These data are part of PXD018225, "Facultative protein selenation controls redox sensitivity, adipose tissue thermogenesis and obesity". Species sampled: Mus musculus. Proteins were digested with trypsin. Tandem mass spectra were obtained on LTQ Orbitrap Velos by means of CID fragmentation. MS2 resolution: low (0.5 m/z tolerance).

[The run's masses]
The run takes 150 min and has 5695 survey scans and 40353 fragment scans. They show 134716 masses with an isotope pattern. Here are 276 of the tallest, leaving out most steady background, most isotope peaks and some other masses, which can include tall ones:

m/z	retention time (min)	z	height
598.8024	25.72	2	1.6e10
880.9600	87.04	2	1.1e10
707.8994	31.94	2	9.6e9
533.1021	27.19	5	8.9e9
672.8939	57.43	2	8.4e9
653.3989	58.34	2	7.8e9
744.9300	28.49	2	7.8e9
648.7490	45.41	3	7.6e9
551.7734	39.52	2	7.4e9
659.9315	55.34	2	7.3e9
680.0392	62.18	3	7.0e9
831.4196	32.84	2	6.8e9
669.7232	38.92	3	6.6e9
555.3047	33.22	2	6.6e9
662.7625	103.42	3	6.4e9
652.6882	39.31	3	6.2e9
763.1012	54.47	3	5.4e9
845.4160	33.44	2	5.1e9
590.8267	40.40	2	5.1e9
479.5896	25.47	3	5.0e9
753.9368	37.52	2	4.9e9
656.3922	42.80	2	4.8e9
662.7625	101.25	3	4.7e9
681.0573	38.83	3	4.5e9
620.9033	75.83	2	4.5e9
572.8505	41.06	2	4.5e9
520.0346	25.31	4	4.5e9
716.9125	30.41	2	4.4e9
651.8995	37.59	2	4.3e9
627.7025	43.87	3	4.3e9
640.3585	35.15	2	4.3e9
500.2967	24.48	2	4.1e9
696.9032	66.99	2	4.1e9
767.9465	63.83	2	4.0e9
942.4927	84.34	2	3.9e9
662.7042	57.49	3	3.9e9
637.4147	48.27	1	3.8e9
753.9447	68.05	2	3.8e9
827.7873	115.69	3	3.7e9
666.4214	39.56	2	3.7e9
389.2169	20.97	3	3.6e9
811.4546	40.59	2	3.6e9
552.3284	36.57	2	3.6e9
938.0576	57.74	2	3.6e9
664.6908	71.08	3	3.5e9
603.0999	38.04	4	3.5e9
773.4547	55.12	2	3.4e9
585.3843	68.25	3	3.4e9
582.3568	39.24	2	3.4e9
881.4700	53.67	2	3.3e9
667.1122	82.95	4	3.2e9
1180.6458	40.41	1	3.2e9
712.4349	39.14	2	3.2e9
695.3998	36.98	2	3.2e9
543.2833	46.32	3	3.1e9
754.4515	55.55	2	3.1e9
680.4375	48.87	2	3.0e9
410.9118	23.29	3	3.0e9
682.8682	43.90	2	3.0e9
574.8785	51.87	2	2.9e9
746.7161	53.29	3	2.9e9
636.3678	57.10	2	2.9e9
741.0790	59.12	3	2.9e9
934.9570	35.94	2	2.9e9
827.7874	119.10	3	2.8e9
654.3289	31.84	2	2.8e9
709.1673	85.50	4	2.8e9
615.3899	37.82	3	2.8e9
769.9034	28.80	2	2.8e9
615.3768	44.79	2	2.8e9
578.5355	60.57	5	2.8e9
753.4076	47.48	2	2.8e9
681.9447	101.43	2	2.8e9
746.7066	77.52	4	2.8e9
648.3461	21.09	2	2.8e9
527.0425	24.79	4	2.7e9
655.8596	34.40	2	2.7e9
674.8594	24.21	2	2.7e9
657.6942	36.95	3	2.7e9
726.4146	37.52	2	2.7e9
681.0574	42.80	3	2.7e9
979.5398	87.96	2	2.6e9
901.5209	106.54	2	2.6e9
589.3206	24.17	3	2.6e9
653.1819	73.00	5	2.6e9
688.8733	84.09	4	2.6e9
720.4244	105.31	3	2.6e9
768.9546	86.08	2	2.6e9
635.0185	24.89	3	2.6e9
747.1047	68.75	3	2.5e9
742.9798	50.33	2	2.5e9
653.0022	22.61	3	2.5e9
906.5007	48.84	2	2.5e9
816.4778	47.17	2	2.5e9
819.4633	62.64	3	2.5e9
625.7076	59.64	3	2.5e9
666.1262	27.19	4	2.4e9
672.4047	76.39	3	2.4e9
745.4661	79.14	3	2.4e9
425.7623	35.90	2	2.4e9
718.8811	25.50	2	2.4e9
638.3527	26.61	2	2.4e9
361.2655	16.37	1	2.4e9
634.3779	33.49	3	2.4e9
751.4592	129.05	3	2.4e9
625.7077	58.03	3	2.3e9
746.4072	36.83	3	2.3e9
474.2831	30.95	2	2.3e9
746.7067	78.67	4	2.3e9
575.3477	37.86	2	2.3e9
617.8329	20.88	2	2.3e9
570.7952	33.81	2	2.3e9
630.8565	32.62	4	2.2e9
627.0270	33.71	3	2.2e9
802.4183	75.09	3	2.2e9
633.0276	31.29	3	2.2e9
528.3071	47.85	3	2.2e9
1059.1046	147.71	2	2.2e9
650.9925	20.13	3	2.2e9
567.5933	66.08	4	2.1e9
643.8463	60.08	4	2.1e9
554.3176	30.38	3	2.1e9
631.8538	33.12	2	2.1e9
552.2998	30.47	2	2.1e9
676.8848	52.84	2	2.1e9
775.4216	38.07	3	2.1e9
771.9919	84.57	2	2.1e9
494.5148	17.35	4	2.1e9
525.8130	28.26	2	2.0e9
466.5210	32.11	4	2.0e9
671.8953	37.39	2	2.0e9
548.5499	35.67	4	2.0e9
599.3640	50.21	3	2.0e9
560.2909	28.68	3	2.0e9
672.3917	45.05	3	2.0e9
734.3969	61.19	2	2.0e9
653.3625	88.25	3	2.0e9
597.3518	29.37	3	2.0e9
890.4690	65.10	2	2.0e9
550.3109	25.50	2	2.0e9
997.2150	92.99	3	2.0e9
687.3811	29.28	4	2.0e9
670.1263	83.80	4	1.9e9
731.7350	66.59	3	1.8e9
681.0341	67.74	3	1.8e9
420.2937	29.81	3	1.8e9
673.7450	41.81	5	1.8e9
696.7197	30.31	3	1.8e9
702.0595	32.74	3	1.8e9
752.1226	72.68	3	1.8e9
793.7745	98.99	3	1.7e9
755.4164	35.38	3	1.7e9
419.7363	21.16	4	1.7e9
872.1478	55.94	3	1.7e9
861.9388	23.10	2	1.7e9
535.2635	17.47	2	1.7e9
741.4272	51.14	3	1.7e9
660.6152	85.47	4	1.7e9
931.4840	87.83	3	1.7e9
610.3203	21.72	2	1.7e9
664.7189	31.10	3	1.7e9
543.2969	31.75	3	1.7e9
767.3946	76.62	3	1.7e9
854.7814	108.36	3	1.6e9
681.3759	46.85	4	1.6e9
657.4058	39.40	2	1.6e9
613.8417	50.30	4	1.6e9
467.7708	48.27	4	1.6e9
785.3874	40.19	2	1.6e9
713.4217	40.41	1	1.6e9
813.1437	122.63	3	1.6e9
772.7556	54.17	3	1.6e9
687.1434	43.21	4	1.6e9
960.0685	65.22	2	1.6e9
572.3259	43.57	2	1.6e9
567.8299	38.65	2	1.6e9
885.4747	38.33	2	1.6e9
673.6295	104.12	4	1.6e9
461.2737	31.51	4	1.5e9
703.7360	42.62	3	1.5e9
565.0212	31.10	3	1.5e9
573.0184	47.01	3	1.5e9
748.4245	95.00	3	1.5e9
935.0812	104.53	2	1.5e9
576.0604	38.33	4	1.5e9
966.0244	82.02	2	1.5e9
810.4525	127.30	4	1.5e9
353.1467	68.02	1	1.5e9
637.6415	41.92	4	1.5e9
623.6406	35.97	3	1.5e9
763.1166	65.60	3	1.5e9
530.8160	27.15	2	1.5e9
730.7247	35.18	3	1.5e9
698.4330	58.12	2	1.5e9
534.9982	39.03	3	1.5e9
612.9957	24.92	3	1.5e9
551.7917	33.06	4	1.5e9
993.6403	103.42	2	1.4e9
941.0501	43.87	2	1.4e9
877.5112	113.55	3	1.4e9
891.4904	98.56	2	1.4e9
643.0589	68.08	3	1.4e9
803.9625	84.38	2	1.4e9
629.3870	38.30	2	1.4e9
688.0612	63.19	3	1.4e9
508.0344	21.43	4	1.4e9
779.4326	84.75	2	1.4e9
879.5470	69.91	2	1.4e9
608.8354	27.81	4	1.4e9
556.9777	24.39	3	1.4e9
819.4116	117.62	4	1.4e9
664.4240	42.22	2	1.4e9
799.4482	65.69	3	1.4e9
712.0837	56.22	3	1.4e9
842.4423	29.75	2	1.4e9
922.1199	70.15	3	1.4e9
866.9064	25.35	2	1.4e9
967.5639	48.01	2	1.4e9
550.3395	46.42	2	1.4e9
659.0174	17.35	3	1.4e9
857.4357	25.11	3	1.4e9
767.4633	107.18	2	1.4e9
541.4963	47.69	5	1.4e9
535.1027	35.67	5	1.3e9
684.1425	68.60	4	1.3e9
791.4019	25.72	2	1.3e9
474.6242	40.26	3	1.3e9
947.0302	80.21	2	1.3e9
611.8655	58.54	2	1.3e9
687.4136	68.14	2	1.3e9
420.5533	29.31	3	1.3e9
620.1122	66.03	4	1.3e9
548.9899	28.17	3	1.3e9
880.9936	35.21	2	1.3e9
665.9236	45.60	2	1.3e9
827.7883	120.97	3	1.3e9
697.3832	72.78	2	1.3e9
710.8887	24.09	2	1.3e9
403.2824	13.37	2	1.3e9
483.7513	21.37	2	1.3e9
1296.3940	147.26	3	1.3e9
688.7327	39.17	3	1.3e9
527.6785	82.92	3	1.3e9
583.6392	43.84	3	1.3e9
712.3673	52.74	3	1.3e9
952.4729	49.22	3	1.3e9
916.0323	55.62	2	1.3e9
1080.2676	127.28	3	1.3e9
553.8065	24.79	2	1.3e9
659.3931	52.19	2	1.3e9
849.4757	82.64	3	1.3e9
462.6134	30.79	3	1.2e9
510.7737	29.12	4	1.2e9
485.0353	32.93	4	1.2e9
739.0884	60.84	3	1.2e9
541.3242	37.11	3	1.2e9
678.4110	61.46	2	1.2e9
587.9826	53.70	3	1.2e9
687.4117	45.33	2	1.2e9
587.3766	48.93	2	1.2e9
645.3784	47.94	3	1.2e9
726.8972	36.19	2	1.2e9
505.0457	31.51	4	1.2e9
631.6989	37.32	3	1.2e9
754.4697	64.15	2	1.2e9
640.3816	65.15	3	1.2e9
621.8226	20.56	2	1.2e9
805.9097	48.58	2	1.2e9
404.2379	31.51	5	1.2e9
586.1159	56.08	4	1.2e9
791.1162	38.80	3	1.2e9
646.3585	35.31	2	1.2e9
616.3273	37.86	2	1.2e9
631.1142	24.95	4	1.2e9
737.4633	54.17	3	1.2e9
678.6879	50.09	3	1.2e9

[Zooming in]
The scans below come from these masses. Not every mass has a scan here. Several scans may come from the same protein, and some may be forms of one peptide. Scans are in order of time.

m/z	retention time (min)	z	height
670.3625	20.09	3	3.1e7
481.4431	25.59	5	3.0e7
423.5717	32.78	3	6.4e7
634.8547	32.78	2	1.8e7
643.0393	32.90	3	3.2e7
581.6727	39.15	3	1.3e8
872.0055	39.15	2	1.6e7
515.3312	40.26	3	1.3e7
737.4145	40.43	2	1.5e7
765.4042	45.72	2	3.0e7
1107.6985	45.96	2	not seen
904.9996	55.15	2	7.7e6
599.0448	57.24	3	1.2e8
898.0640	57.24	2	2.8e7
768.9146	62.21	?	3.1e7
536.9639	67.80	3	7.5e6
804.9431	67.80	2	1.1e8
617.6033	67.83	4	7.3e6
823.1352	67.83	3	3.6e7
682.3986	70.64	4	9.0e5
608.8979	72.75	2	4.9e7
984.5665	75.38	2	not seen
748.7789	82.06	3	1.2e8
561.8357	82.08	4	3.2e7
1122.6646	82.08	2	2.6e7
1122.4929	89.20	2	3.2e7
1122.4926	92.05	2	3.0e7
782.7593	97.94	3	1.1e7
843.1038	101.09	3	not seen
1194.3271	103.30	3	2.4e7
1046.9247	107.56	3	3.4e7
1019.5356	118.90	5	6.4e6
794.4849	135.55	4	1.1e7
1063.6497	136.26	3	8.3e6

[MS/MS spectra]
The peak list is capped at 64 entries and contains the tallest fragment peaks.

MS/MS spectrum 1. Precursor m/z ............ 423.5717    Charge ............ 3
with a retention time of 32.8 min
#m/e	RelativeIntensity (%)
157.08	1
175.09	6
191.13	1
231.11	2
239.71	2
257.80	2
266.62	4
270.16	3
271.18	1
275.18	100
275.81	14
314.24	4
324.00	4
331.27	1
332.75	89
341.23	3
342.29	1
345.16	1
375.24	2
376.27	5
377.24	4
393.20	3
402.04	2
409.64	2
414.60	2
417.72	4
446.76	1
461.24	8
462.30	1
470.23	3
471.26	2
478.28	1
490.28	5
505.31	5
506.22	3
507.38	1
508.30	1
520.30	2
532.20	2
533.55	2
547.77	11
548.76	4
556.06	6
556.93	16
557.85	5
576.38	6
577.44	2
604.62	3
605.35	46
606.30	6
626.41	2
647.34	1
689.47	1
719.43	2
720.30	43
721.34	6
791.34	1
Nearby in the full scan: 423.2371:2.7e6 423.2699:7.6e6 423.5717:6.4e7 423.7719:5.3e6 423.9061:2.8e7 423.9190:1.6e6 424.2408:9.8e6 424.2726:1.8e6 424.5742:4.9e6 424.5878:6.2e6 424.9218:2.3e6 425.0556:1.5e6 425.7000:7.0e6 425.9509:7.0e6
Best candidate: [TMT6plex]-FLDDAFRR
Confidence: very strong, 99%
From: N-acetylglucosamine-6-sulfatase (Gns, Q8BFR4)
What each peak is:
- 175.09: y1
- 239.71: y3^2+
- 275.18: y4^2+
- 332.75: y5^2+
- 490.28: b2
- 547.77: b7^2+
- 605.35: b3
- 606.30: b3 M+1
- 720.30: b4
- 721.34: b4 M+1
- 791.34: b5

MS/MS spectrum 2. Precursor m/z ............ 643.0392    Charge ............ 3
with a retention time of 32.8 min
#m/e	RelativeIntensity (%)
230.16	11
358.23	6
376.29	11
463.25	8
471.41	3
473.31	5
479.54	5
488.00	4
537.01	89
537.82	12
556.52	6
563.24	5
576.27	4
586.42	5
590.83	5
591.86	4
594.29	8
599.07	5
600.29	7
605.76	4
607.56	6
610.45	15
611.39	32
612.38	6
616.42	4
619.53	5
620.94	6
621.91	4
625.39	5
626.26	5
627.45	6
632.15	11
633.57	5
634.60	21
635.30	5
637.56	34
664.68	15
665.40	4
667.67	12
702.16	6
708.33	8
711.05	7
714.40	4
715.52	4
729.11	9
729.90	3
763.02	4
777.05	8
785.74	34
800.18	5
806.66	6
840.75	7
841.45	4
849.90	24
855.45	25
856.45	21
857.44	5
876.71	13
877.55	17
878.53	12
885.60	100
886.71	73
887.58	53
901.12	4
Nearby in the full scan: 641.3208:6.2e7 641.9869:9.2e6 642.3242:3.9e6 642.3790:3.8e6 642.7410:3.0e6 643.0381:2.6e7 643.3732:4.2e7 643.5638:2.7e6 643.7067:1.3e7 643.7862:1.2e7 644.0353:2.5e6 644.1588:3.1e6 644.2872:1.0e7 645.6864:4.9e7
Best candidate: [TMT6plex]-QLEK[TMT6plex]DFNSMK[TMT6plex]
Confidence: very strong, 99%
From: Large ribosomal subunit protein uL3 (Rpl3, P27659)
What each peak is:
- 376.29: y1
- 471.41: b2
- 537.01: b5^2+
- 576.27: y3-18
- 594.29: y3
- 600.29: b3
- 610.45: b6^2+
- 664.68: y7^2+
- 667.67: b7^2+
- 708.33: y4
- 711.05: b8^2+
- 729.11: y8^2+
- 785.74: y9^2+
- 855.45: y5

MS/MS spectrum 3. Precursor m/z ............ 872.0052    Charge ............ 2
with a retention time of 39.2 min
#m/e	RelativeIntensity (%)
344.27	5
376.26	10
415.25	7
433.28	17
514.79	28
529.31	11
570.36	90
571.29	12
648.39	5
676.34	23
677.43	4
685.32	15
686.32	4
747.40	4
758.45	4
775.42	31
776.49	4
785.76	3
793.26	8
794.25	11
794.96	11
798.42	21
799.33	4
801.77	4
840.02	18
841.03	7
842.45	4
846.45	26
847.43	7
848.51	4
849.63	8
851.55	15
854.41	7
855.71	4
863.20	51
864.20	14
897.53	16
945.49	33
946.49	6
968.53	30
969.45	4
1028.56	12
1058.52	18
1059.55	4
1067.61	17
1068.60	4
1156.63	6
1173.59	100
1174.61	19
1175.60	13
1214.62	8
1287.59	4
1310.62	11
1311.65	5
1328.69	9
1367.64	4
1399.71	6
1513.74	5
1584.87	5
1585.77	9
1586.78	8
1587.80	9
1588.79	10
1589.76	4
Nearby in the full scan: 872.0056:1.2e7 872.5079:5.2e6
Best candidate: [TMT6plex]-NANFVAVLDHGK[TMT6plex]
Confidence: very strong, 99%
From: ATP-binding cassette sub-family B member 10, mitochondrial (Abcb10, Q9JI39)
What each peak is:
- 344.27: b1
- 376.26: y1
- 433.28: y2
- 529.31: b3
- 570.36: y3
- 571.29: y3 M+1
- 648.39: a4
- 676.34: b4
- 677.43: b4 M+1
- 685.32: y4
- 686.32: y4 M+1
- 747.40: a5
- 758.45: b5-17
- 775.42: b5
- 776.49: b5 M+1
- 798.42: y5
- 799.33: y5 M+1
- 846.45: b6
- 847.43: b6 M+1
- 863.20: prec-18^2+
- 897.53: y6
- 945.49: b7
- 946.49: b7 M+1
- 968.53: y7
- 969.45: y7 M+1
- 1058.52: b8
- 1059.55: b8 M+1
- 1067.61: y8
- 1068.60: y8 M+1
- 1156.63: b9-17
- 1173.59: b9
- 1174.61: b9 M+1
- 1214.62: y9
- 1310.62: b10
- 1328.69: y10
- 1367.64: b11
- 1399.71: y11

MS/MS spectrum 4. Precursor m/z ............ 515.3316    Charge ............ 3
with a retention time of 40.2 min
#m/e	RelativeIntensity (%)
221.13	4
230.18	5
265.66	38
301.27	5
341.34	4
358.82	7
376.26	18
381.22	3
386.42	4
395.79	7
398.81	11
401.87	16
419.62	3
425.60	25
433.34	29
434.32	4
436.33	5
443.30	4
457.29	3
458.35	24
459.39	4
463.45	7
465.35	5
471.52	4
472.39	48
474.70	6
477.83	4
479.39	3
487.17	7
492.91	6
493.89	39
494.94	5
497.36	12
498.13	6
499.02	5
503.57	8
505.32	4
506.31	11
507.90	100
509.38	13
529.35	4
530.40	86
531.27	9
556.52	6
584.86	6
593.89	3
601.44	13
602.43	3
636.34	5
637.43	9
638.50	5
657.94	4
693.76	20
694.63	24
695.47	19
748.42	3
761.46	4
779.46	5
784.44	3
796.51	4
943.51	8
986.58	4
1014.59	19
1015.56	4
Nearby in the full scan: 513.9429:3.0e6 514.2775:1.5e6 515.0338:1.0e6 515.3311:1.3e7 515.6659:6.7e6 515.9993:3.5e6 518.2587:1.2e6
Best candidate: [TMT6plex]-RLPLSFAPGK[TMT6plex]
Confidence: very strong, 99%
From: N-alpha-acetyltransferase 16, NatA auxiliary subunit (Naa16, Q9DBB4)
What each peak is:
- 265.66: y3^2+
- 376.26: y1
- 386.42: b1
- 398.81: b5^2+
- 433.34: y2
- 434.32: y2 M+1
- 472.39: b6^2+
- 507.90: b7^2+
- 509.38: prec-18^3+
- 530.40: y3
- 531.27: y3 M+1
- 556.52: b8^2+
- 584.86: b9^2+
- 601.44: y4
- 602.43: y4 M+1
- 748.42: y5
- 779.46: b5-17
- 796.51: b5
- 943.51: b6
- 1014.59: b7
- 1015.56: b7 M+1

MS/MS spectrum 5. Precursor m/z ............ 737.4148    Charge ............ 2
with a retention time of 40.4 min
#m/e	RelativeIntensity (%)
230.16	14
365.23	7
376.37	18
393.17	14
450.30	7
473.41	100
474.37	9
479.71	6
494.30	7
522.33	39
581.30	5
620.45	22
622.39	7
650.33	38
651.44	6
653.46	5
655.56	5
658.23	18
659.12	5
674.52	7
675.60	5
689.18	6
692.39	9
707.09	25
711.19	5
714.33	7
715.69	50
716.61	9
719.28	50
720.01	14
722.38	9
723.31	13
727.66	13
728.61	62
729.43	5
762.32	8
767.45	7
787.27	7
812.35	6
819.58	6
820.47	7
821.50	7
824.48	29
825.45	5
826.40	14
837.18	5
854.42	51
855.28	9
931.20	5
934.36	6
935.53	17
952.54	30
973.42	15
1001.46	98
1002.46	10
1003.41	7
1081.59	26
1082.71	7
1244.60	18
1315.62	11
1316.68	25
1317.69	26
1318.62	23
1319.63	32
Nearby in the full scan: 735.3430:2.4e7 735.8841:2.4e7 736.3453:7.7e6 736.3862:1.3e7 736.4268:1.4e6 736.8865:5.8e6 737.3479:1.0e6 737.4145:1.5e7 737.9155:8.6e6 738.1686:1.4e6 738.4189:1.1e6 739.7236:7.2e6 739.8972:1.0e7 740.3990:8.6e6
Best candidate: [TMT6plex]-YEQGFFPK[TMT6plex]
Confidence: very strong, 99%
From: DENN domain-containing protein 5B (Dennd5b, A2RSQ0)
What each peak is:
- 365.23: a1
- 376.37: y1
- 393.17: b1
- 473.41: y2
- 474.37: y2 M+1
- 494.30: a2
- 522.33: b2
- 620.45: y3
- 622.39: a3
- 650.33: b3
- 651.44: b3 M+1
- 728.61: prec-18^2+
- 767.45: y4
- 824.48: y5
- 825.45: y5 M+1
- 826.40: a5
- 854.42: b5
- 855.28: b5 M+1
- 935.53: y6-17
- 952.54: y6
- 1001.46: b6
- 1002.46: b6 M+1
- 1081.59: y7
- 1082.71: y7 M+1

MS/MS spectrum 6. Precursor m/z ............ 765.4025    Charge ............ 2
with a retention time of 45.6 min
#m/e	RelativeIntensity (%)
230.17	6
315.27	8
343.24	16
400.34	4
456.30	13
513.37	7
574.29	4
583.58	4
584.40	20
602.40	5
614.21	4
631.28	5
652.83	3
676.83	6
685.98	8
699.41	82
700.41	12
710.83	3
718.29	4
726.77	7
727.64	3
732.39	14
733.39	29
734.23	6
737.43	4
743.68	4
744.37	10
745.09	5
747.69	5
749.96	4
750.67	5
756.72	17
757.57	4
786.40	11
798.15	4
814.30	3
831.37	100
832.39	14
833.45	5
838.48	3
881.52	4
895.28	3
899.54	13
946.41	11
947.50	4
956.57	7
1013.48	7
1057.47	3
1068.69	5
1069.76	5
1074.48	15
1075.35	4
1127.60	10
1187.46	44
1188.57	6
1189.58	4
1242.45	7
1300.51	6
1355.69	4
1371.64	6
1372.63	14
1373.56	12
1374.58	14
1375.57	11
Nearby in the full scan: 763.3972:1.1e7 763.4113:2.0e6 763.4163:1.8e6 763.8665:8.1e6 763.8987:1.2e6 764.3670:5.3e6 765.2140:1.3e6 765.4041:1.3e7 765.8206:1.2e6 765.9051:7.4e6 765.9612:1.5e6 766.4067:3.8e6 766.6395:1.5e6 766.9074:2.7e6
Best candidate: [TMT6plex]-ILQDSLGGNC[Nethylmaleimide]R
Confidence: very strong, 99%
From: Kinesin-1 heavy chain (Kif5b, Q61768) (or a close relative)
What each peak is:
- 315.27: a1
- 343.24: b1
- 456.30: b2
- 574.29: y4
- 584.40: b3
- 614.21: y5-17
- 631.28: y5
- 699.41: b4
- 700.41: b4 M+1
- 744.37: y6
- 756.72: prec-18^2+
- 786.40: b5
- 814.30: y7-17
- 831.37: y7
- 832.39: y7 M+1
- 881.52: b6-18
- 899.54: b6
- 946.41: y8
- 947.50: y8 M+1
- 956.57: b7
- 1013.48: b8
- 1057.47: y9-17
- 1074.48: y9
- 1075.35: y9 M+1
- 1127.60: b9
- 1187.46: y10
- 1188.57: y10 M+1
- 1355.69: b10

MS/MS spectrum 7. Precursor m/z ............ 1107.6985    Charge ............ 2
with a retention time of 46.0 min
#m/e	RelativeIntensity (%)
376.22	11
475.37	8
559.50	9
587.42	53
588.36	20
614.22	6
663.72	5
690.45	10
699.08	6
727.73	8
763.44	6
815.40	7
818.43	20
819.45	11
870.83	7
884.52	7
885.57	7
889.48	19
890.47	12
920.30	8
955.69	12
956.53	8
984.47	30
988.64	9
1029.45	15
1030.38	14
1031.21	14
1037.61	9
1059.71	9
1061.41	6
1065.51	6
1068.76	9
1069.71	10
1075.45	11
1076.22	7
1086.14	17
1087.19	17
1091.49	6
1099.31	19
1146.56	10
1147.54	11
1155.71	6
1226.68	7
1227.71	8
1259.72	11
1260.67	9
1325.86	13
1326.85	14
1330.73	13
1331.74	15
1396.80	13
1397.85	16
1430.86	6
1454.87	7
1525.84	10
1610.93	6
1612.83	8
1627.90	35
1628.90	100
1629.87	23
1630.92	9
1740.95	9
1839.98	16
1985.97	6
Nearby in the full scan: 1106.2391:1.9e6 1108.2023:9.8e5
Best candidate: [TMT6plex]-K[TMT6plex]PTVALSAVAGASQVK[TMT6plex]
Confidence: very strong, 99%
From: GATOR2 complex protein WDR59 (Wdr59, Q8C0M0)
What each peak is:
- 376.22: y1
- 475.37: y2
- 559.50: a1
- 587.42: b1
- 588.36: b1 M+1
- 690.45: y4
- 699.08: b10^2+
- 818.43: y6
- 819.45: y6 M+1
- 884.52: b4
- 889.48: y7
- 890.47: y7 M+1
- 955.69: b5
- 956.53: b5 M+1
- 988.64: y8
- 1059.71: y9
- 1068.76: b6
- 1146.56: y10
- 1155.71: b7
- 1226.68: b8
- 1259.72: y11
- 1260.67: y11 M+1
- 1325.86: b9
- 1330.73: y12
- 1396.80: b10
- 1610.93: y15-17
- 1627.90: y15

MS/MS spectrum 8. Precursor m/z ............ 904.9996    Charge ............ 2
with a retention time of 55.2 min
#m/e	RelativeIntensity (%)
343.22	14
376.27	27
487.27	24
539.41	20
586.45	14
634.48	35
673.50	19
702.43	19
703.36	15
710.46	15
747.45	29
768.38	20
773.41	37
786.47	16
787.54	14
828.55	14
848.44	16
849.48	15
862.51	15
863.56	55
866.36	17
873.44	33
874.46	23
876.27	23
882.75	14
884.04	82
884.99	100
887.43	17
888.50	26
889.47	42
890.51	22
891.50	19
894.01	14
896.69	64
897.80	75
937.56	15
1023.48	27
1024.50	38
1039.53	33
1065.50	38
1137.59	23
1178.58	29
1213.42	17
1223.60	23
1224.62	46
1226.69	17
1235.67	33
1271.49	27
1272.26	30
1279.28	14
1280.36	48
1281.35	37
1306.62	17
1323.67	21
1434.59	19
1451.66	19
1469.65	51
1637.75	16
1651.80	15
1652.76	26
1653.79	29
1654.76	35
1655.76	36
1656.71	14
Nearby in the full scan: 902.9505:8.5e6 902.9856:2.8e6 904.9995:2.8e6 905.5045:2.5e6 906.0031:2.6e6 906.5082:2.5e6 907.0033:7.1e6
Best candidate: [TMT6plex]-EQVSISSFYYK[TMT6plex]
Confidence: strong, 90%
From: GATOR2 complex protein WDR59 (Wdr59, Q8C0M0)
What each peak is:
- 376.27: y1
- 487.27: b2
- 539.41: y2
- 586.45: b3
- 673.50: b4
- 702.43: y3
- 768.38: b5-18
- 786.47: b5
- 873.44: b6
- 874.46: b6 M+1
- 1023.48: y6
- 1223.60: y8

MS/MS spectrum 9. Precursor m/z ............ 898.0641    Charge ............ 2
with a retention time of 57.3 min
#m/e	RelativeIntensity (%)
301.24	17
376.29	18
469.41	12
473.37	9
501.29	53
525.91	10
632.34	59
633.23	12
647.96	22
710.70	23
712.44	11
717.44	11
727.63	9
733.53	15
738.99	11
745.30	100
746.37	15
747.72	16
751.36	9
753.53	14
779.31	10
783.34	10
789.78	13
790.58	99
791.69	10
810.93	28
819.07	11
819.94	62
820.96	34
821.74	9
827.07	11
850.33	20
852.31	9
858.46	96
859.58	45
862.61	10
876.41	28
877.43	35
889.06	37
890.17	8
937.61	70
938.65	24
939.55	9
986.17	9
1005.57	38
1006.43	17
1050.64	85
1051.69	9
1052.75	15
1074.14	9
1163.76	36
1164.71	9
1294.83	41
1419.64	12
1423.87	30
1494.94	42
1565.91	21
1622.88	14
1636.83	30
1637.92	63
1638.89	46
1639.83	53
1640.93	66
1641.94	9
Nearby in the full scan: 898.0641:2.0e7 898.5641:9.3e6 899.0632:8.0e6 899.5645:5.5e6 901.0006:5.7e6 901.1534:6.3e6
Best candidate: [TMT6plex]-AAEMLLFGK[TMT6plex]K[TMT6plex]
Confidence: very strong, 99%
From: Enoyl-CoA delta isomerase 2 (Eci2, Q9WUR2) (or a close relative)
What each peak is:
- 301.24: b1
- 376.29: y1
- 473.37: a3
- 501.29: b3
- 525.91: y5^2+
- 632.34: b4
- 633.23: b4 M+1
- 647.96: y7^2+
- 712.44: y8^2+
- 717.44: a5
- 733.53: y2
- 738.99: y9-18^2+
- 745.30: b5
- 746.37: b5 M+1
- 790.58: y3
- 791.69: y3 M+1
- 858.46: b6
- 859.58: b6 M+1
- 889.06: prec-18^2+
- 937.61: y4
- 938.65: y4 M+1
- 1005.57: b7
- 1006.43: b7 M+1
- 1050.64: y5
- 1051.69: y5 M+1
- 1163.76: y6
- 1164.71: y6 M+1
- 1294.83: y7
- 1423.87: y8
- 1494.94: y9

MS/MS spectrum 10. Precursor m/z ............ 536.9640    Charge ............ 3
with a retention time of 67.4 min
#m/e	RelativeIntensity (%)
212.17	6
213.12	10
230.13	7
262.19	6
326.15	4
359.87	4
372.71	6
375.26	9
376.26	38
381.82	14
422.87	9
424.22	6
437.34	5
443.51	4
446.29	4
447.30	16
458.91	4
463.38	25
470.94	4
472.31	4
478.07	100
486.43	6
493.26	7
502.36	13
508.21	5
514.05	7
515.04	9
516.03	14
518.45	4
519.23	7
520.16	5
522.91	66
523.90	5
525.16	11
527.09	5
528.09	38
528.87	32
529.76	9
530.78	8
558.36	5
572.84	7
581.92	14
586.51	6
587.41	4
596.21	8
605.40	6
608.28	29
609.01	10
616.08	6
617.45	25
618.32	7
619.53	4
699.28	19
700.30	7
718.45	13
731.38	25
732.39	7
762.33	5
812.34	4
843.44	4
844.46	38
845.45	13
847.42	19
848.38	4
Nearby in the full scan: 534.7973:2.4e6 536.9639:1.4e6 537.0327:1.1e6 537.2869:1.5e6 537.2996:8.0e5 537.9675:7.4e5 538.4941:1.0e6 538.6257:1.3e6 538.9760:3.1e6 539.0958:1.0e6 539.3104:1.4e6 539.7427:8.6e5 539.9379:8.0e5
Best candidate: [TMT6plex]-VEFLEC[Nethylmaleimide]SAK[TMT6plex]
Confidence: very strong, 99%
From: Signal recognition particle receptor subunit beta (Srprb, P47758)
What each peak is:
- 376.26: y1
- 381.82: y4^2+
- 446.29: y5^2+
- 447.30: y2
- 581.92: b7^2+
- 605.40: b3
- 608.28: b8-18^2+
- 617.45: b8^2+
- 718.45: b4
- 762.33: y4
- 847.42: b5
- 848.38: b5 M+1

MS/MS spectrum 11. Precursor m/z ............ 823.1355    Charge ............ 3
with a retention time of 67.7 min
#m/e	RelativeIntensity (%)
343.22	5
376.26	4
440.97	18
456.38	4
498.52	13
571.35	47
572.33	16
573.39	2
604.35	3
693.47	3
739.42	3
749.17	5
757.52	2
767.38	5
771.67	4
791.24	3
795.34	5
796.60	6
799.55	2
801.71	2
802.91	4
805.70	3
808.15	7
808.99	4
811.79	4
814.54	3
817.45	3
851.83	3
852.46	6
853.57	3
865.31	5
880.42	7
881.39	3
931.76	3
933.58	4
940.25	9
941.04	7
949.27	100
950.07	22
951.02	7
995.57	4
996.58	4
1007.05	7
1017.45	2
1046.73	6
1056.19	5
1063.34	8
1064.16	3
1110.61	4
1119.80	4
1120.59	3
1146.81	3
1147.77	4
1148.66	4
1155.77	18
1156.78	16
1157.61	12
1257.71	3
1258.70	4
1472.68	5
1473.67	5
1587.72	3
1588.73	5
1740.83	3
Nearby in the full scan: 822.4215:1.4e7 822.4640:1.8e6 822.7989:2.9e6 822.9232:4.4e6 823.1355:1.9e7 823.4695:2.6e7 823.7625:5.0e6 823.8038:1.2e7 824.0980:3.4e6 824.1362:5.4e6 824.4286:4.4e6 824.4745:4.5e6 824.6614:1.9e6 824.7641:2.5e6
Best candidate: [TMT6plex]-LLDPANTQQFDDFK[TMT6plex]K[TMT6plex]
Confidence: very strong, 99%
From: GATOR2 complex protein WDR59 (Wdr59, Q8C0M0)
What each peak is:
- 343.22: b1
- 376.26: y1
- 440.97: y3^2+
- 456.38: b2
- 498.52: y4^2+
- 571.35: b3
- 572.33: b3 M+1
- 693.47: y7^2+
- 739.42: b5
- 757.52: y8^2+
- 808.15: y9^2+
- 880.42: y3
- 881.39: y3 M+1
- 940.25: y12-18^2+
- 949.27: y12^2+
- 995.57: y4
- 1046.73: b14^2+
- 1063.34: y14^2+
- 1110.61: y5
- 1257.71: y6
- 1472.68: b11
- 1473.67: b11 M+1
- 1587.72: b12

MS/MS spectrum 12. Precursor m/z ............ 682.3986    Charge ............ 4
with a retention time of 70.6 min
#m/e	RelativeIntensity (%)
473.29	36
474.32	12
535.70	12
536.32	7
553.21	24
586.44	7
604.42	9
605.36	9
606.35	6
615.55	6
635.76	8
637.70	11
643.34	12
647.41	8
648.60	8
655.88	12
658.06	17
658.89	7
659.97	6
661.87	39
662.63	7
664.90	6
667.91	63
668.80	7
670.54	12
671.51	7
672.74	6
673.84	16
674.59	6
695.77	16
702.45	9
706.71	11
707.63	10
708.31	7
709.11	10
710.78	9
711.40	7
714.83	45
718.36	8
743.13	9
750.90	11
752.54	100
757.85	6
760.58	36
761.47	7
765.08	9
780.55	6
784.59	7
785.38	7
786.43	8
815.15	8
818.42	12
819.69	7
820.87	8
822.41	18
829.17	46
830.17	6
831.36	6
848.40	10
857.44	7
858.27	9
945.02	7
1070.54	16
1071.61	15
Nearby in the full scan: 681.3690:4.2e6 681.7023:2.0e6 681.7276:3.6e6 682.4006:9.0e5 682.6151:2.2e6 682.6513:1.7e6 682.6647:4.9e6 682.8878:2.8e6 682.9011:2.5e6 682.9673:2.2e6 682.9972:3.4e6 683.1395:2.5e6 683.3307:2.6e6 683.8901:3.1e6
Best candidate: no reliable match

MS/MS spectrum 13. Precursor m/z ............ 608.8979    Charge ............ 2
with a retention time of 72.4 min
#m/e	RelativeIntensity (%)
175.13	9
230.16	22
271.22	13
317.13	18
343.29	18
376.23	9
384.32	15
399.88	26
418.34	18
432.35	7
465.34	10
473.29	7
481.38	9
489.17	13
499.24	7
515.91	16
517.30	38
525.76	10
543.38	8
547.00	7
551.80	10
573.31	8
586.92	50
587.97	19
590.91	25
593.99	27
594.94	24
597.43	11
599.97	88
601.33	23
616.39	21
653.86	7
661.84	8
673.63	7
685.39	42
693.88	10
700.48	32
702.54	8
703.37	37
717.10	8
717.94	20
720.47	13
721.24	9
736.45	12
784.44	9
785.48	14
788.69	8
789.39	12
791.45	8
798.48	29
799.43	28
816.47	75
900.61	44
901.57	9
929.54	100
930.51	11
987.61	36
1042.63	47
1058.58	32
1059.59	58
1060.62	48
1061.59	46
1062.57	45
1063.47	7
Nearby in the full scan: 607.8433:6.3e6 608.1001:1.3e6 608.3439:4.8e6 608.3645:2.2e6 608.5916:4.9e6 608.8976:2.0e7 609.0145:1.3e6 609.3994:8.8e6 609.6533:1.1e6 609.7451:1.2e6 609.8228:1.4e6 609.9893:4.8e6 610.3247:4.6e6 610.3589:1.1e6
Best candidate: [TMT6plex]-STVVSLLLR
Confidence: very strong, 99%
From: ATP-binding cassette sub-family B member 10, mitochondrial (Abcb10, Q9JI39)
What each peak is:
- 175.13: y1
- 271.22: y2-17
- 317.13: b1
- 384.32: y3-17
- 418.34: b2
- 499.24: b3-18
- 517.30: b3
- 599.97: prec-18^2+
- 601.33: y5
- 616.39: b4
- 685.39: b5-18
- 700.48: y6
- 703.37: b5
- 798.48: b6-18
- 816.47: b6
- 900.61: y8
- 901.57: y8 M+1
- 929.54: b7
- 930.51: b7 M+1
- 1042.63: b8

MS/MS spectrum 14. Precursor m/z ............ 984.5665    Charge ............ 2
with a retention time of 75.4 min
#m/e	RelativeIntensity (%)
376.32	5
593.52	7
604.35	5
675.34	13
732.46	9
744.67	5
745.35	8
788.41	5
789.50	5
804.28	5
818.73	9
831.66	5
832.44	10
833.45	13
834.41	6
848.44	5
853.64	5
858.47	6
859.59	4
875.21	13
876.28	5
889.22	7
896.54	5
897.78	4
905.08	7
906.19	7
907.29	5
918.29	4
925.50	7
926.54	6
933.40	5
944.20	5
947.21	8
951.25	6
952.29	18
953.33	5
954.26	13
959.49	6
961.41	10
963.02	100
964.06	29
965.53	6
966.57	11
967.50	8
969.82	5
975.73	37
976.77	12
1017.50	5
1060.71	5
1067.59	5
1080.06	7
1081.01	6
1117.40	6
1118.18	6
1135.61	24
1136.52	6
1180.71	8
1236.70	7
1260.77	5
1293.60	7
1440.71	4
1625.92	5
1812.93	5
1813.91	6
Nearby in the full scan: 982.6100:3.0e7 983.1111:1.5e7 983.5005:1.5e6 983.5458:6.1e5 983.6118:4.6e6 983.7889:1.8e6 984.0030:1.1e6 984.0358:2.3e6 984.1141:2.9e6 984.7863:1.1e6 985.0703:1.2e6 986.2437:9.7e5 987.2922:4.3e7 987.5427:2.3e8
Best candidate: [TMT6plex]-ALNGFTPLHIAC[Nethylmaleimide]K[TMT6plex]
Confidence: very strong, 99%
From: Ankyrin-3 (Ank3, G5E8K5) (or a close relative)
What each peak is:
- 376.32: y1
- 604.35: y2
- 675.34: y3
- 732.46: b5
- 788.41: y4
- 833.45: b6
- 925.50: y5
- 975.73: prec-18^2+
- 1135.61: y7
- 1136.52: y7 M+1
- 1180.71: b9
- 1236.70: y8
- 1293.60: b10
- 1440.71: y10

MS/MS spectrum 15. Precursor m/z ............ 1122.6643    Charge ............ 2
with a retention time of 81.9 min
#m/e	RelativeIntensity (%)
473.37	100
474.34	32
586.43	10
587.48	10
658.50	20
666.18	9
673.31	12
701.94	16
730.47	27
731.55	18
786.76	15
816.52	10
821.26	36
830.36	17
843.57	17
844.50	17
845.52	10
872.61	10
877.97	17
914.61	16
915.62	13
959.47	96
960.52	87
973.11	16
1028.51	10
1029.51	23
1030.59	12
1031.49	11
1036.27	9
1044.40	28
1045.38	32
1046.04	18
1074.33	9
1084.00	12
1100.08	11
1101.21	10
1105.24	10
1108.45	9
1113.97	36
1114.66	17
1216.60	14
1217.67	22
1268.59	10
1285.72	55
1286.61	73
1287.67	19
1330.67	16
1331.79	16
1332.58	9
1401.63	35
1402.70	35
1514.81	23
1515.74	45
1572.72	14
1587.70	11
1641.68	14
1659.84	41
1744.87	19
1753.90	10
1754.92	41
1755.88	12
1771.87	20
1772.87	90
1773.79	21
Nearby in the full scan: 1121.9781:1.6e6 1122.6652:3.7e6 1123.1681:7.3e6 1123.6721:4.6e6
Best candidate: [TMT6plex]-AK[TMT6plex]WDAWNALGSLPK[TMT6plex]
Confidence: very strong, 99%
From: Enoyl-CoA delta isomerase 2 (Eci2, Q9WUR2)
What each peak is:
- 473.37: y2
- 474.34: y2 M+1
- 586.43: y3
- 658.50: b2
- 673.31: y4
- 730.47: y5
- 816.52: a3
- 843.57: y6
- 844.50: b3
- 845.52: b3 M+1
- 914.61: y7
- 959.47: b4
- 1028.51: y8
- 1113.97: prec-18^2+
- 1216.60: b6
- 1285.72: y10
- 1330.67: b7
- 1331.79: b7 M+1
- 1401.63: b8
- 1402.70: b8 M+1
- 1514.81: b9
- 1753.90: b12-18
- 1754.92: b12-17
- 1755.88: b12-17 M+1
- 1771.87: b12

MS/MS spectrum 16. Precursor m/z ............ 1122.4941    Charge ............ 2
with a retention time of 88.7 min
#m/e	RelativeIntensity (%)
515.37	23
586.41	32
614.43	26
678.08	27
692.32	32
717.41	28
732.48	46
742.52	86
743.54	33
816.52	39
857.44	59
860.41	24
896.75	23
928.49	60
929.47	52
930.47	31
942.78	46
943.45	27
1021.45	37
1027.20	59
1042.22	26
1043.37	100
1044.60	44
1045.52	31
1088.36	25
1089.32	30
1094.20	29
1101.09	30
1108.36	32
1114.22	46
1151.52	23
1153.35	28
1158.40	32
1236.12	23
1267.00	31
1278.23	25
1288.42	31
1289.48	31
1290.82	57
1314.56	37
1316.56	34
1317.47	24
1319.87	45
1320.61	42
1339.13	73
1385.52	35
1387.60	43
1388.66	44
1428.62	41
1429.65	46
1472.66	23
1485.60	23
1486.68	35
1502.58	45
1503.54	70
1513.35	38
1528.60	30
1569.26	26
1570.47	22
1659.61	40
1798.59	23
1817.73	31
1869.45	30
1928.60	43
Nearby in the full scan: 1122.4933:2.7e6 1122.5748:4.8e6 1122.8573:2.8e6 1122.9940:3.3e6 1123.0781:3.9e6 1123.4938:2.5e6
Best candidate: [TMT6plex]-SC[Nethylmaleimide]C[Nethylmaleimide]SC[Nethylmaleimide]C[Nethylmaleimide]PVGC[Nethylmaleimide]AK[TMT6plex]
Confidence: strong, 90%
From: Metallothionein-2 (Mt2, P02798)
What each peak is:
- 732.48: y4
- 860.41: b4
- 928.49: y6
- 1088.36: b5
- 1316.56: b6
- 1317.47: b6 M+1

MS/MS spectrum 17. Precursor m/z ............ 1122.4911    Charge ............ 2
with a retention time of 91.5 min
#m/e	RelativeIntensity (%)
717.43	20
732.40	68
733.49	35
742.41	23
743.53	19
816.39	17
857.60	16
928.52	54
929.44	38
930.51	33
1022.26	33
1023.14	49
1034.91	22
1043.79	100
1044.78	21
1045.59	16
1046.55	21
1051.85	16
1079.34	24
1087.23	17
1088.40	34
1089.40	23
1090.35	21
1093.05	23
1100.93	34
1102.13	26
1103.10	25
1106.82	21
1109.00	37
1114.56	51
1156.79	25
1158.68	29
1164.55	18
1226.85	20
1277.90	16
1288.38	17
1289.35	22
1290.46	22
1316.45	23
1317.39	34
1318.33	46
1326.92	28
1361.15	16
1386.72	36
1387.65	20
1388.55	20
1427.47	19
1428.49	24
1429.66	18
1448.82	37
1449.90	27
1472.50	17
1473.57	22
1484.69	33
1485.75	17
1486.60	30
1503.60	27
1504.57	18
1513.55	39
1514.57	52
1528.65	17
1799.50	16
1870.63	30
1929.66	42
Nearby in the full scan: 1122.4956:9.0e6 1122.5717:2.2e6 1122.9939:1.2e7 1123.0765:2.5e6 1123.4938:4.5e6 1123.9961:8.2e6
The same precursor as scan 16, but 3 min later. Shared peaks include scan 16's b5, b6, y4 and y6.
Best candidate: [TMT6plex]-SC[Nethylmaleimide]C[Nethylmaleimide]SC[Nethylmaleimide]C[Nethylmaleimide]PVGC[Nethylmaleimide]AK[TMT6plex]
Confidence: strong, 90%
From: Metallothionein-2 (Mt2, P02798)
What each peak is:
- 732.40: y4
- 733.49: y4 M+1
- 928.52: y6
- 929.44: y6 M+1
- 1088.40: b5
- 1089.40: b5 M+1
- 1156.79: y7
- 1316.45: b6

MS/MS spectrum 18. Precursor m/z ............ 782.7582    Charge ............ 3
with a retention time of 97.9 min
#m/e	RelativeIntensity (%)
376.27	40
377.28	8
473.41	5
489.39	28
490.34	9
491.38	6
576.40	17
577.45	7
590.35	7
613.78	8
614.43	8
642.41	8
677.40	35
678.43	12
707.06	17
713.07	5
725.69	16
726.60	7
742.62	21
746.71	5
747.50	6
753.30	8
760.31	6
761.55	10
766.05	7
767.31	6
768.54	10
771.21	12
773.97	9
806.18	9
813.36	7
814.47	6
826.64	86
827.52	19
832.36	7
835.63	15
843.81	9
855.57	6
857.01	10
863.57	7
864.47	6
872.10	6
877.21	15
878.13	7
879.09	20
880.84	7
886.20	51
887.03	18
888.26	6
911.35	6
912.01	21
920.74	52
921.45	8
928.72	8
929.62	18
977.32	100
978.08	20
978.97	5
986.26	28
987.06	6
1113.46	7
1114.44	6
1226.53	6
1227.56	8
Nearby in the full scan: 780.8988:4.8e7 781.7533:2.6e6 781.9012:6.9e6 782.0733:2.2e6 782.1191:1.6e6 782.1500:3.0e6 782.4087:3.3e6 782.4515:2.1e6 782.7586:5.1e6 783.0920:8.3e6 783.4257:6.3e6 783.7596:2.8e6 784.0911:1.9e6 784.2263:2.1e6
Best candidate: [TMT6plex]-MGC[Nethylmaleimide]PELQIGEASVTSLK[TMT6plex]
Confidence: strong, 90%
From: Transmembrane protein 209 (Tmem209, Q8BRG8)
What each peak is:
- 376.27: y1
- 377.28: y1 M+1
- 489.39: y2
- 490.34: y2 M+1
- 576.40: y3
- 577.45: y3 M+1
- 613.78: b8^2+
- 642.41: b9^2+
- 677.40: y4
- 678.43: y4 M+1
- 707.06: b10^2+
- 742.62: b11^2+
- 826.64: b13-18^2+
- 835.63: b13^2+
- 863.57: y6
- 877.21: b14-18^2+
- 886.20: b14^2+
- 920.74: b15-18^2+
- 929.62: b15^2+
- 977.32: b16-18^2+
- 986.26: b16^2+
- 1113.46: b7
- 1114.44: b7 M+1
- 1226.53: b8

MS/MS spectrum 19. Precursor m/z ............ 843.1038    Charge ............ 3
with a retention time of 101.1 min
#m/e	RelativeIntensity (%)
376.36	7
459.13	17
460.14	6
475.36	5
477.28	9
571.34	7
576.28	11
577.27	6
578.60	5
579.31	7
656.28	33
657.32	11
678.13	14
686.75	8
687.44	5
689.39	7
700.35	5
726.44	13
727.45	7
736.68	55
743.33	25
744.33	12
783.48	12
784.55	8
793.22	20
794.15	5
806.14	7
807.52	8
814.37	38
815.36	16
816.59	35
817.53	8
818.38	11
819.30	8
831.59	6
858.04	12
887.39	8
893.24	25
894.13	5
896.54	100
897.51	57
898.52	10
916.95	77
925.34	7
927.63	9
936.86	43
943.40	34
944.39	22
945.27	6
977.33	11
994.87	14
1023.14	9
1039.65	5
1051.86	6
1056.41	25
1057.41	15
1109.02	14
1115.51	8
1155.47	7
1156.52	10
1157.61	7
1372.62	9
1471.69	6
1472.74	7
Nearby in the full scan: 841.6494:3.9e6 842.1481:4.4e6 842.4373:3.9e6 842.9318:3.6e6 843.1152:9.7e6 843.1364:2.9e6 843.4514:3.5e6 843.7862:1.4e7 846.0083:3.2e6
Best candidate: no confident match

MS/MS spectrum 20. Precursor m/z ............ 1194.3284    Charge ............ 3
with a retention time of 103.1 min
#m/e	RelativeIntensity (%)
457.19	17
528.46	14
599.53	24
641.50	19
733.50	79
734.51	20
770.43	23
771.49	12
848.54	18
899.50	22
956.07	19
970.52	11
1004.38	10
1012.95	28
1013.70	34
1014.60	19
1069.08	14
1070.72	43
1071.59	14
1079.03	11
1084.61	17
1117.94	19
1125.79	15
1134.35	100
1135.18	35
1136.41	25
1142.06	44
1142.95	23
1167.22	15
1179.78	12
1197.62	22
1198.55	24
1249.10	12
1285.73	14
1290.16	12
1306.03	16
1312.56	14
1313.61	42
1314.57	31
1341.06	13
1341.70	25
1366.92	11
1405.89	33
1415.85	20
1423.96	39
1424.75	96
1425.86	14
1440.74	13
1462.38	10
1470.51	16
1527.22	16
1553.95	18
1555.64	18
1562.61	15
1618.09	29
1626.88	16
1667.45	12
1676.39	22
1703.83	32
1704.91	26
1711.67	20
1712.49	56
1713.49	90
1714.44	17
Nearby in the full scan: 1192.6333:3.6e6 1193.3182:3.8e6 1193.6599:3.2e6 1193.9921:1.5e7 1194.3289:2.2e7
Best candidate: [TMT6plex]-VQALEEANNDLEN[Deamidated]K[TMT6plex]IQDWYDK[TMT6plex]K[TMT6plex]
Confidence: weak, 50%
Close rivals: [TMT6plex]-VQALEEANNDLENK[TMT6plex]IQDWYDK[TMT6plex]K[TMT6plex] via the M+1 peak [very weak, 30%]; [TMT6plex]-VQALEEANN[Deamidated]DLENK[TMT6plex]IQDWYDK[TMT6plex]K[TMT6plex] [very weak, 5%]
The extra dalton could be deamidation or an isotope peak.
From: Keratin, type I cytoskeletal 9 (KRT9, P35527, Homo sapiens) (or a close relative), a common contaminant
What each peak is under the best match:
- 457.19: b2
- 599.53: y5^2+
- 641.50: b4
- 733.50: y2
- 734.51: y2 M+1
- 770.43: b5
- 771.49: b5 M+1
- 848.54: y3
- 899.50: b6
- 956.07: y9^2+
- 970.52: b7
- 1013.70: y10^2+
- 1084.61: b8
- 1197.62: y5
- 1198.55: b9
- 1249.10: y14^2+
- 1285.73: b18^2+
- 1306.03: y15^2+
- 1312.56: y6
- 1313.61: b10
- 1314.57: b10 M+1
- 1341.70: y16^2+
- 1405.89: y17^2+
- 1415.85: b20-18^2+
- 1424.75: b20^2+
- 1440.74: y7
- 1527.22: y19^2+
- 1553.95: y8 or y20-18^2+
- 1555.64: b12
- 1626.88: y21^2+

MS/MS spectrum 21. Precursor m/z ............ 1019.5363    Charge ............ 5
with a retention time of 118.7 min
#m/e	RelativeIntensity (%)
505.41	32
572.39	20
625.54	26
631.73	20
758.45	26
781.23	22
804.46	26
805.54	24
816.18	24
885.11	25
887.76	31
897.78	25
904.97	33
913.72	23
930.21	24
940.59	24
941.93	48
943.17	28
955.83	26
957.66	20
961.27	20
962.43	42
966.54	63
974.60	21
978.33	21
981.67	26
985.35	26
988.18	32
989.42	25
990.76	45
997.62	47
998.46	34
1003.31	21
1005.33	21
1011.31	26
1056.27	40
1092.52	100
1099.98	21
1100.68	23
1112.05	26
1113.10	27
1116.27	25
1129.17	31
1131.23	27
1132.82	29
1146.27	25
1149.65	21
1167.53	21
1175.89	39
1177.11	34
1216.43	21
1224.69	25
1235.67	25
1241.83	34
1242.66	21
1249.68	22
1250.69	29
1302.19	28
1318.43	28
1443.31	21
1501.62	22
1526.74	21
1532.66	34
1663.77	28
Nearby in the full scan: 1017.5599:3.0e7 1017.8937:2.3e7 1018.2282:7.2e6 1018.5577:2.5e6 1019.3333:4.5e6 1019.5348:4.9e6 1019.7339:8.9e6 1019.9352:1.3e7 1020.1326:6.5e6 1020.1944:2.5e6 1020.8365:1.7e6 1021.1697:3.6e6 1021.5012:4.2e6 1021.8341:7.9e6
Best candidate: none found

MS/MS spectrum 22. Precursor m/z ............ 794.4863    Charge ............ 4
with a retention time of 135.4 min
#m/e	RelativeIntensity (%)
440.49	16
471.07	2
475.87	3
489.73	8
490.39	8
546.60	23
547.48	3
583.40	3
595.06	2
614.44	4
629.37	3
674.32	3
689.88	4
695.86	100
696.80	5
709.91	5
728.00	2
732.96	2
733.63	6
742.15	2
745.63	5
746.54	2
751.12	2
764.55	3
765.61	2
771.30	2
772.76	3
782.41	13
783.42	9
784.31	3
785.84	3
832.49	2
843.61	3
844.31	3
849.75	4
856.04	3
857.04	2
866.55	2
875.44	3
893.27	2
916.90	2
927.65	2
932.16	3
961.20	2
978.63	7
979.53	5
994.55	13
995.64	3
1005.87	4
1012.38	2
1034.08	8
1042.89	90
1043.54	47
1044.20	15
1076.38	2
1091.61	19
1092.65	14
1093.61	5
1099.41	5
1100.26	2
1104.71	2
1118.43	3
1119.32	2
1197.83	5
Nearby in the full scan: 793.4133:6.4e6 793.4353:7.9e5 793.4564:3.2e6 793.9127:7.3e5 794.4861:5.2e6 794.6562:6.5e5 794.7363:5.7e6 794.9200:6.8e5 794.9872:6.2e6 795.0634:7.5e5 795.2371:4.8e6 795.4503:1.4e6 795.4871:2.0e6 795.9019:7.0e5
Best candidate: [TMT6plex]-IITGPAPVLPPAALR[Methyl]TPTPAGPTIMPLIR
Confidence: very weak, 35%
From: KH domain-containing RNA-binding protein QKI (Qki, Q9QYS9), if the peptide is right
What each peak is:
- 440.49: b7^2+
- 489.73: b8^2+
- 546.60: b9^2+
- 614.44: b4
- 629.37: y5
- 695.86: y20^3+
- 764.55: b6-18
- 782.41: b6
- 843.61: y7
- 856.04: b15^2+
- 978.63: b8
- 994.55: y19^2+
- 1042.89: y20^2+
- 1091.61: b9
- 1092.65: b9 M+1

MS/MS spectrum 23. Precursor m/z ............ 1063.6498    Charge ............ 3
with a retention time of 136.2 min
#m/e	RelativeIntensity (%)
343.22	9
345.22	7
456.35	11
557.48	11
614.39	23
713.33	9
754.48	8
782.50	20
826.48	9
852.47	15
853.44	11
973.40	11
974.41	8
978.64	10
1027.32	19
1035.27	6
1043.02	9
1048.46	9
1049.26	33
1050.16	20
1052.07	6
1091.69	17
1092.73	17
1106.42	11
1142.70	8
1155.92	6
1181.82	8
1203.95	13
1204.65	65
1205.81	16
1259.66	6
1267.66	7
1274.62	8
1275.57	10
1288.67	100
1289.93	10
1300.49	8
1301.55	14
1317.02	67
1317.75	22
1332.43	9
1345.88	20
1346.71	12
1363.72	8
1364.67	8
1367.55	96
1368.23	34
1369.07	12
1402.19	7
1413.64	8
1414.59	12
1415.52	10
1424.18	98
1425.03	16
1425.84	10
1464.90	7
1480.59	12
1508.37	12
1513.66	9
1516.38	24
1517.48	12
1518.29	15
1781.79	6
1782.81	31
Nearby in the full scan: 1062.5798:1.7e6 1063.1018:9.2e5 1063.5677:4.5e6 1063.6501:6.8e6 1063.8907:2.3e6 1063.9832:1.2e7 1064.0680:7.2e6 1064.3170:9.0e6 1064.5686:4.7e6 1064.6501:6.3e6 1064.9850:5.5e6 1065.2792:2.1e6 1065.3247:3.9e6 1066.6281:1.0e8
Best candidate: [TMT6plex]-IITGPAPVLPPAALR[Dimethyl]TPTPAGPTIMPLIR
Confidence: very weak, 35%
From: KH domain-containing RNA-binding protein QKI (Qki, Q9QYS9), if the peptide is right
What each peak is:
- 343.22: b1
- 456.35: b2
- 557.48: b3
- 614.39: b4
- 754.48: a6
- 782.50: b6
- 826.48: y7-17
- 978.64: b8
- 1049.26: y20^2+
- 1052.07: b19-18^2+
- 1091.69: b9
- 1106.42: y21^2+
- 1155.92: y22^2+
- 1204.65: y23^2+
- 1267.66: b11-18
- 1288.67: y25^2+
- 1317.02: y26^2+
- 1363.72: y13
- 1364.67: y13 M+1
- 1367.55: y27^2+
- 1424.18: y28^2+
- 1464.90: y14
- 1508.37: b28^2+

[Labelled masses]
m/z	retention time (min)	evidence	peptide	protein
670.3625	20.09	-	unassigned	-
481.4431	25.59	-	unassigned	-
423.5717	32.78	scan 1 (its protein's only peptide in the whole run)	[TMT6plex]-FLDDAFRR	Gns (rests on one peptide)
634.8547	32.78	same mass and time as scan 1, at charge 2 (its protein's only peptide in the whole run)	[TMT6plex]-FLDDAFRR	Gns (rests on one peptide)
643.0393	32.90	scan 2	[TMT6plex]-QLEK[TMT6plex]DFNSMK[TMT6plex]	Rpl3
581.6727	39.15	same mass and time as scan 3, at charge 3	[TMT6plex]-NANFVAVLDHGK[TMT6plex]	Abcb10
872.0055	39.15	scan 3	[TMT6plex]-NANFVAVLDHGK[TMT6plex]	Abcb10
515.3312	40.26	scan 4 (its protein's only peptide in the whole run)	[TMT6plex]-RLPLSFAPGK[TMT6plex]	Naa16 (rests on one peptide)
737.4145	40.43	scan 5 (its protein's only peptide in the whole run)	[TMT6plex]-YEQGFFPK[TMT6plex]	Dennd5b (rests on one peptide)
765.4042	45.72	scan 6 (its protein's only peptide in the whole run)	[TMT6plex]-ILQDSLGGNC[Nethylmaleimide]R	Kif5b (or a close relative) (rests on one peptide)
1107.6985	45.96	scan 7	[TMT6plex]-K[TMT6plex]PTVALSAVAGASQVK[TMT6plex]	Wdr59
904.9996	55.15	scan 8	[TMT6plex]-EQVSISSFYYK[TMT6plex]	Wdr59
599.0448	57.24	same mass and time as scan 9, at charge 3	[TMT6plex]-AAEMLLFGK[TMT6plex]K[TMT6plex]	Eci2 (or a close relative)
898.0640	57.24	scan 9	[TMT6plex]-AAEMLLFGK[TMT6plex]K[TMT6plex]	Eci2 (or a close relative)
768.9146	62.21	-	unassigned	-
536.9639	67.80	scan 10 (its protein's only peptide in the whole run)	[TMT6plex]-VEFLEC[Nethylmaleimide]SAK[TMT6plex]	Srprb (rests on one peptide)
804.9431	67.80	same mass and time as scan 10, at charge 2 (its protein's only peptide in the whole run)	[TMT6plex]-VEFLEC[Nethylmaleimide]SAK[TMT6plex]	Srprb (rests on one peptide)
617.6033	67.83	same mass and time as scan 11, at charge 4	[TMT6plex]-LLDPANTQQFDDFK[TMT6plex]K[TMT6plex]	Wdr59
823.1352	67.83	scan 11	[TMT6plex]-LLDPANTQQFDDFK[TMT6plex]K[TMT6plex]	Wdr59
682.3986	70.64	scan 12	unassigned	-
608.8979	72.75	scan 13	[TMT6plex]-STVVSLLLR	Abcb10
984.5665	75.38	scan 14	[TMT6plex]-ALNGFTPLHIAC[Nethylmaleimide]K[TMT6plex]	Ank3 (or a close relative)
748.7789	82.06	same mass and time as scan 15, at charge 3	[TMT6plex]-AK[TMT6plex]WDAWNALGSLPK[TMT6plex]	Eci2
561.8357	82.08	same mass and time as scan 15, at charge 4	[TMT6plex]-AK[TMT6plex]WDAWNALGSLPK[TMT6plex]	Eci2
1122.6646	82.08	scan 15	[TMT6plex]-AK[TMT6plex]WDAWNALGSLPK[TMT6plex]	Eci2
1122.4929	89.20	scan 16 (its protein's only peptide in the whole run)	[TMT6plex]-SC[Nethylmaleimide]C[Nethylmaleimide]SC[Nethylmaleimide]C[Nethylmaleimide]PVGC[Nethylmaleimide]AK[TMT6plex]	Mt2 (rests on one peptide)
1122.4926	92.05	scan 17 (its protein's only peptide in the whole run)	[TMT6plex]-SC[Nethylmaleimide]C[Nethylmaleimide]SC[Nethylmaleimide]C[Nethylmaleimide]PVGC[Nethylmaleimide]AK[TMT6plex]	Mt2 (rests on one peptide)
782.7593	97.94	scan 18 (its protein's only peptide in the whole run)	[TMT6plex]-MGC[Nethylmaleimide]PELQIGEASVTSLK[TMT6plex]	Tmem209 (rests on one peptide)
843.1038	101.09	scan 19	unassigned	-
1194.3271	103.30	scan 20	[TMT6plex]-VQALEEANNDLEN[Deamidated]K[TMT6plex]IQDWYDK[TMT6plex]K[TMT6plex] (uncertain)	KRT9 of Homo sapiens (or a close relative), a contaminant
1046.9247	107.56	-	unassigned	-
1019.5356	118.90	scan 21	unassigned	-
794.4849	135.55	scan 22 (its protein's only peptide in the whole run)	[TMT6plex]-IITGPAPVLPPAALR[Methyl]TPTPAGPTIMPLIR (only a guess)	Qki, if the peptide is right (rests on one peptide)
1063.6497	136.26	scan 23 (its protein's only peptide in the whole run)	[TMT6plex]-IITGPAPVLPPAALR[Dimethyl]TPTPAGPTIMPLIR (only a guess)	Qki, if the peptide is right (rests on one peptide)

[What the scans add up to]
- Scans 3 and 13: 2 peptides of ATP-binding cassette sub-family B member 10, mitochondrial (Abcb10, Q9JI39). These scans cover residues 499-507 and 662-673 of its 715 residues.
- Scans 7, 8 and 11: 3 peptides of GATOR2 complex protein WDR59 (Wdr59, Q8C0M0). These scans cover residues 140-155, 610-620 and 868-882 of its 992 residues.
- Scans 9 and 15: 2 peptides of Enoyl-CoA delta isomerase 2 (Eci2, Q9WUR2). These scans cover residues 89-102 and 293-302 of its 391 residues. 1 of the peptides could also come from a close relative.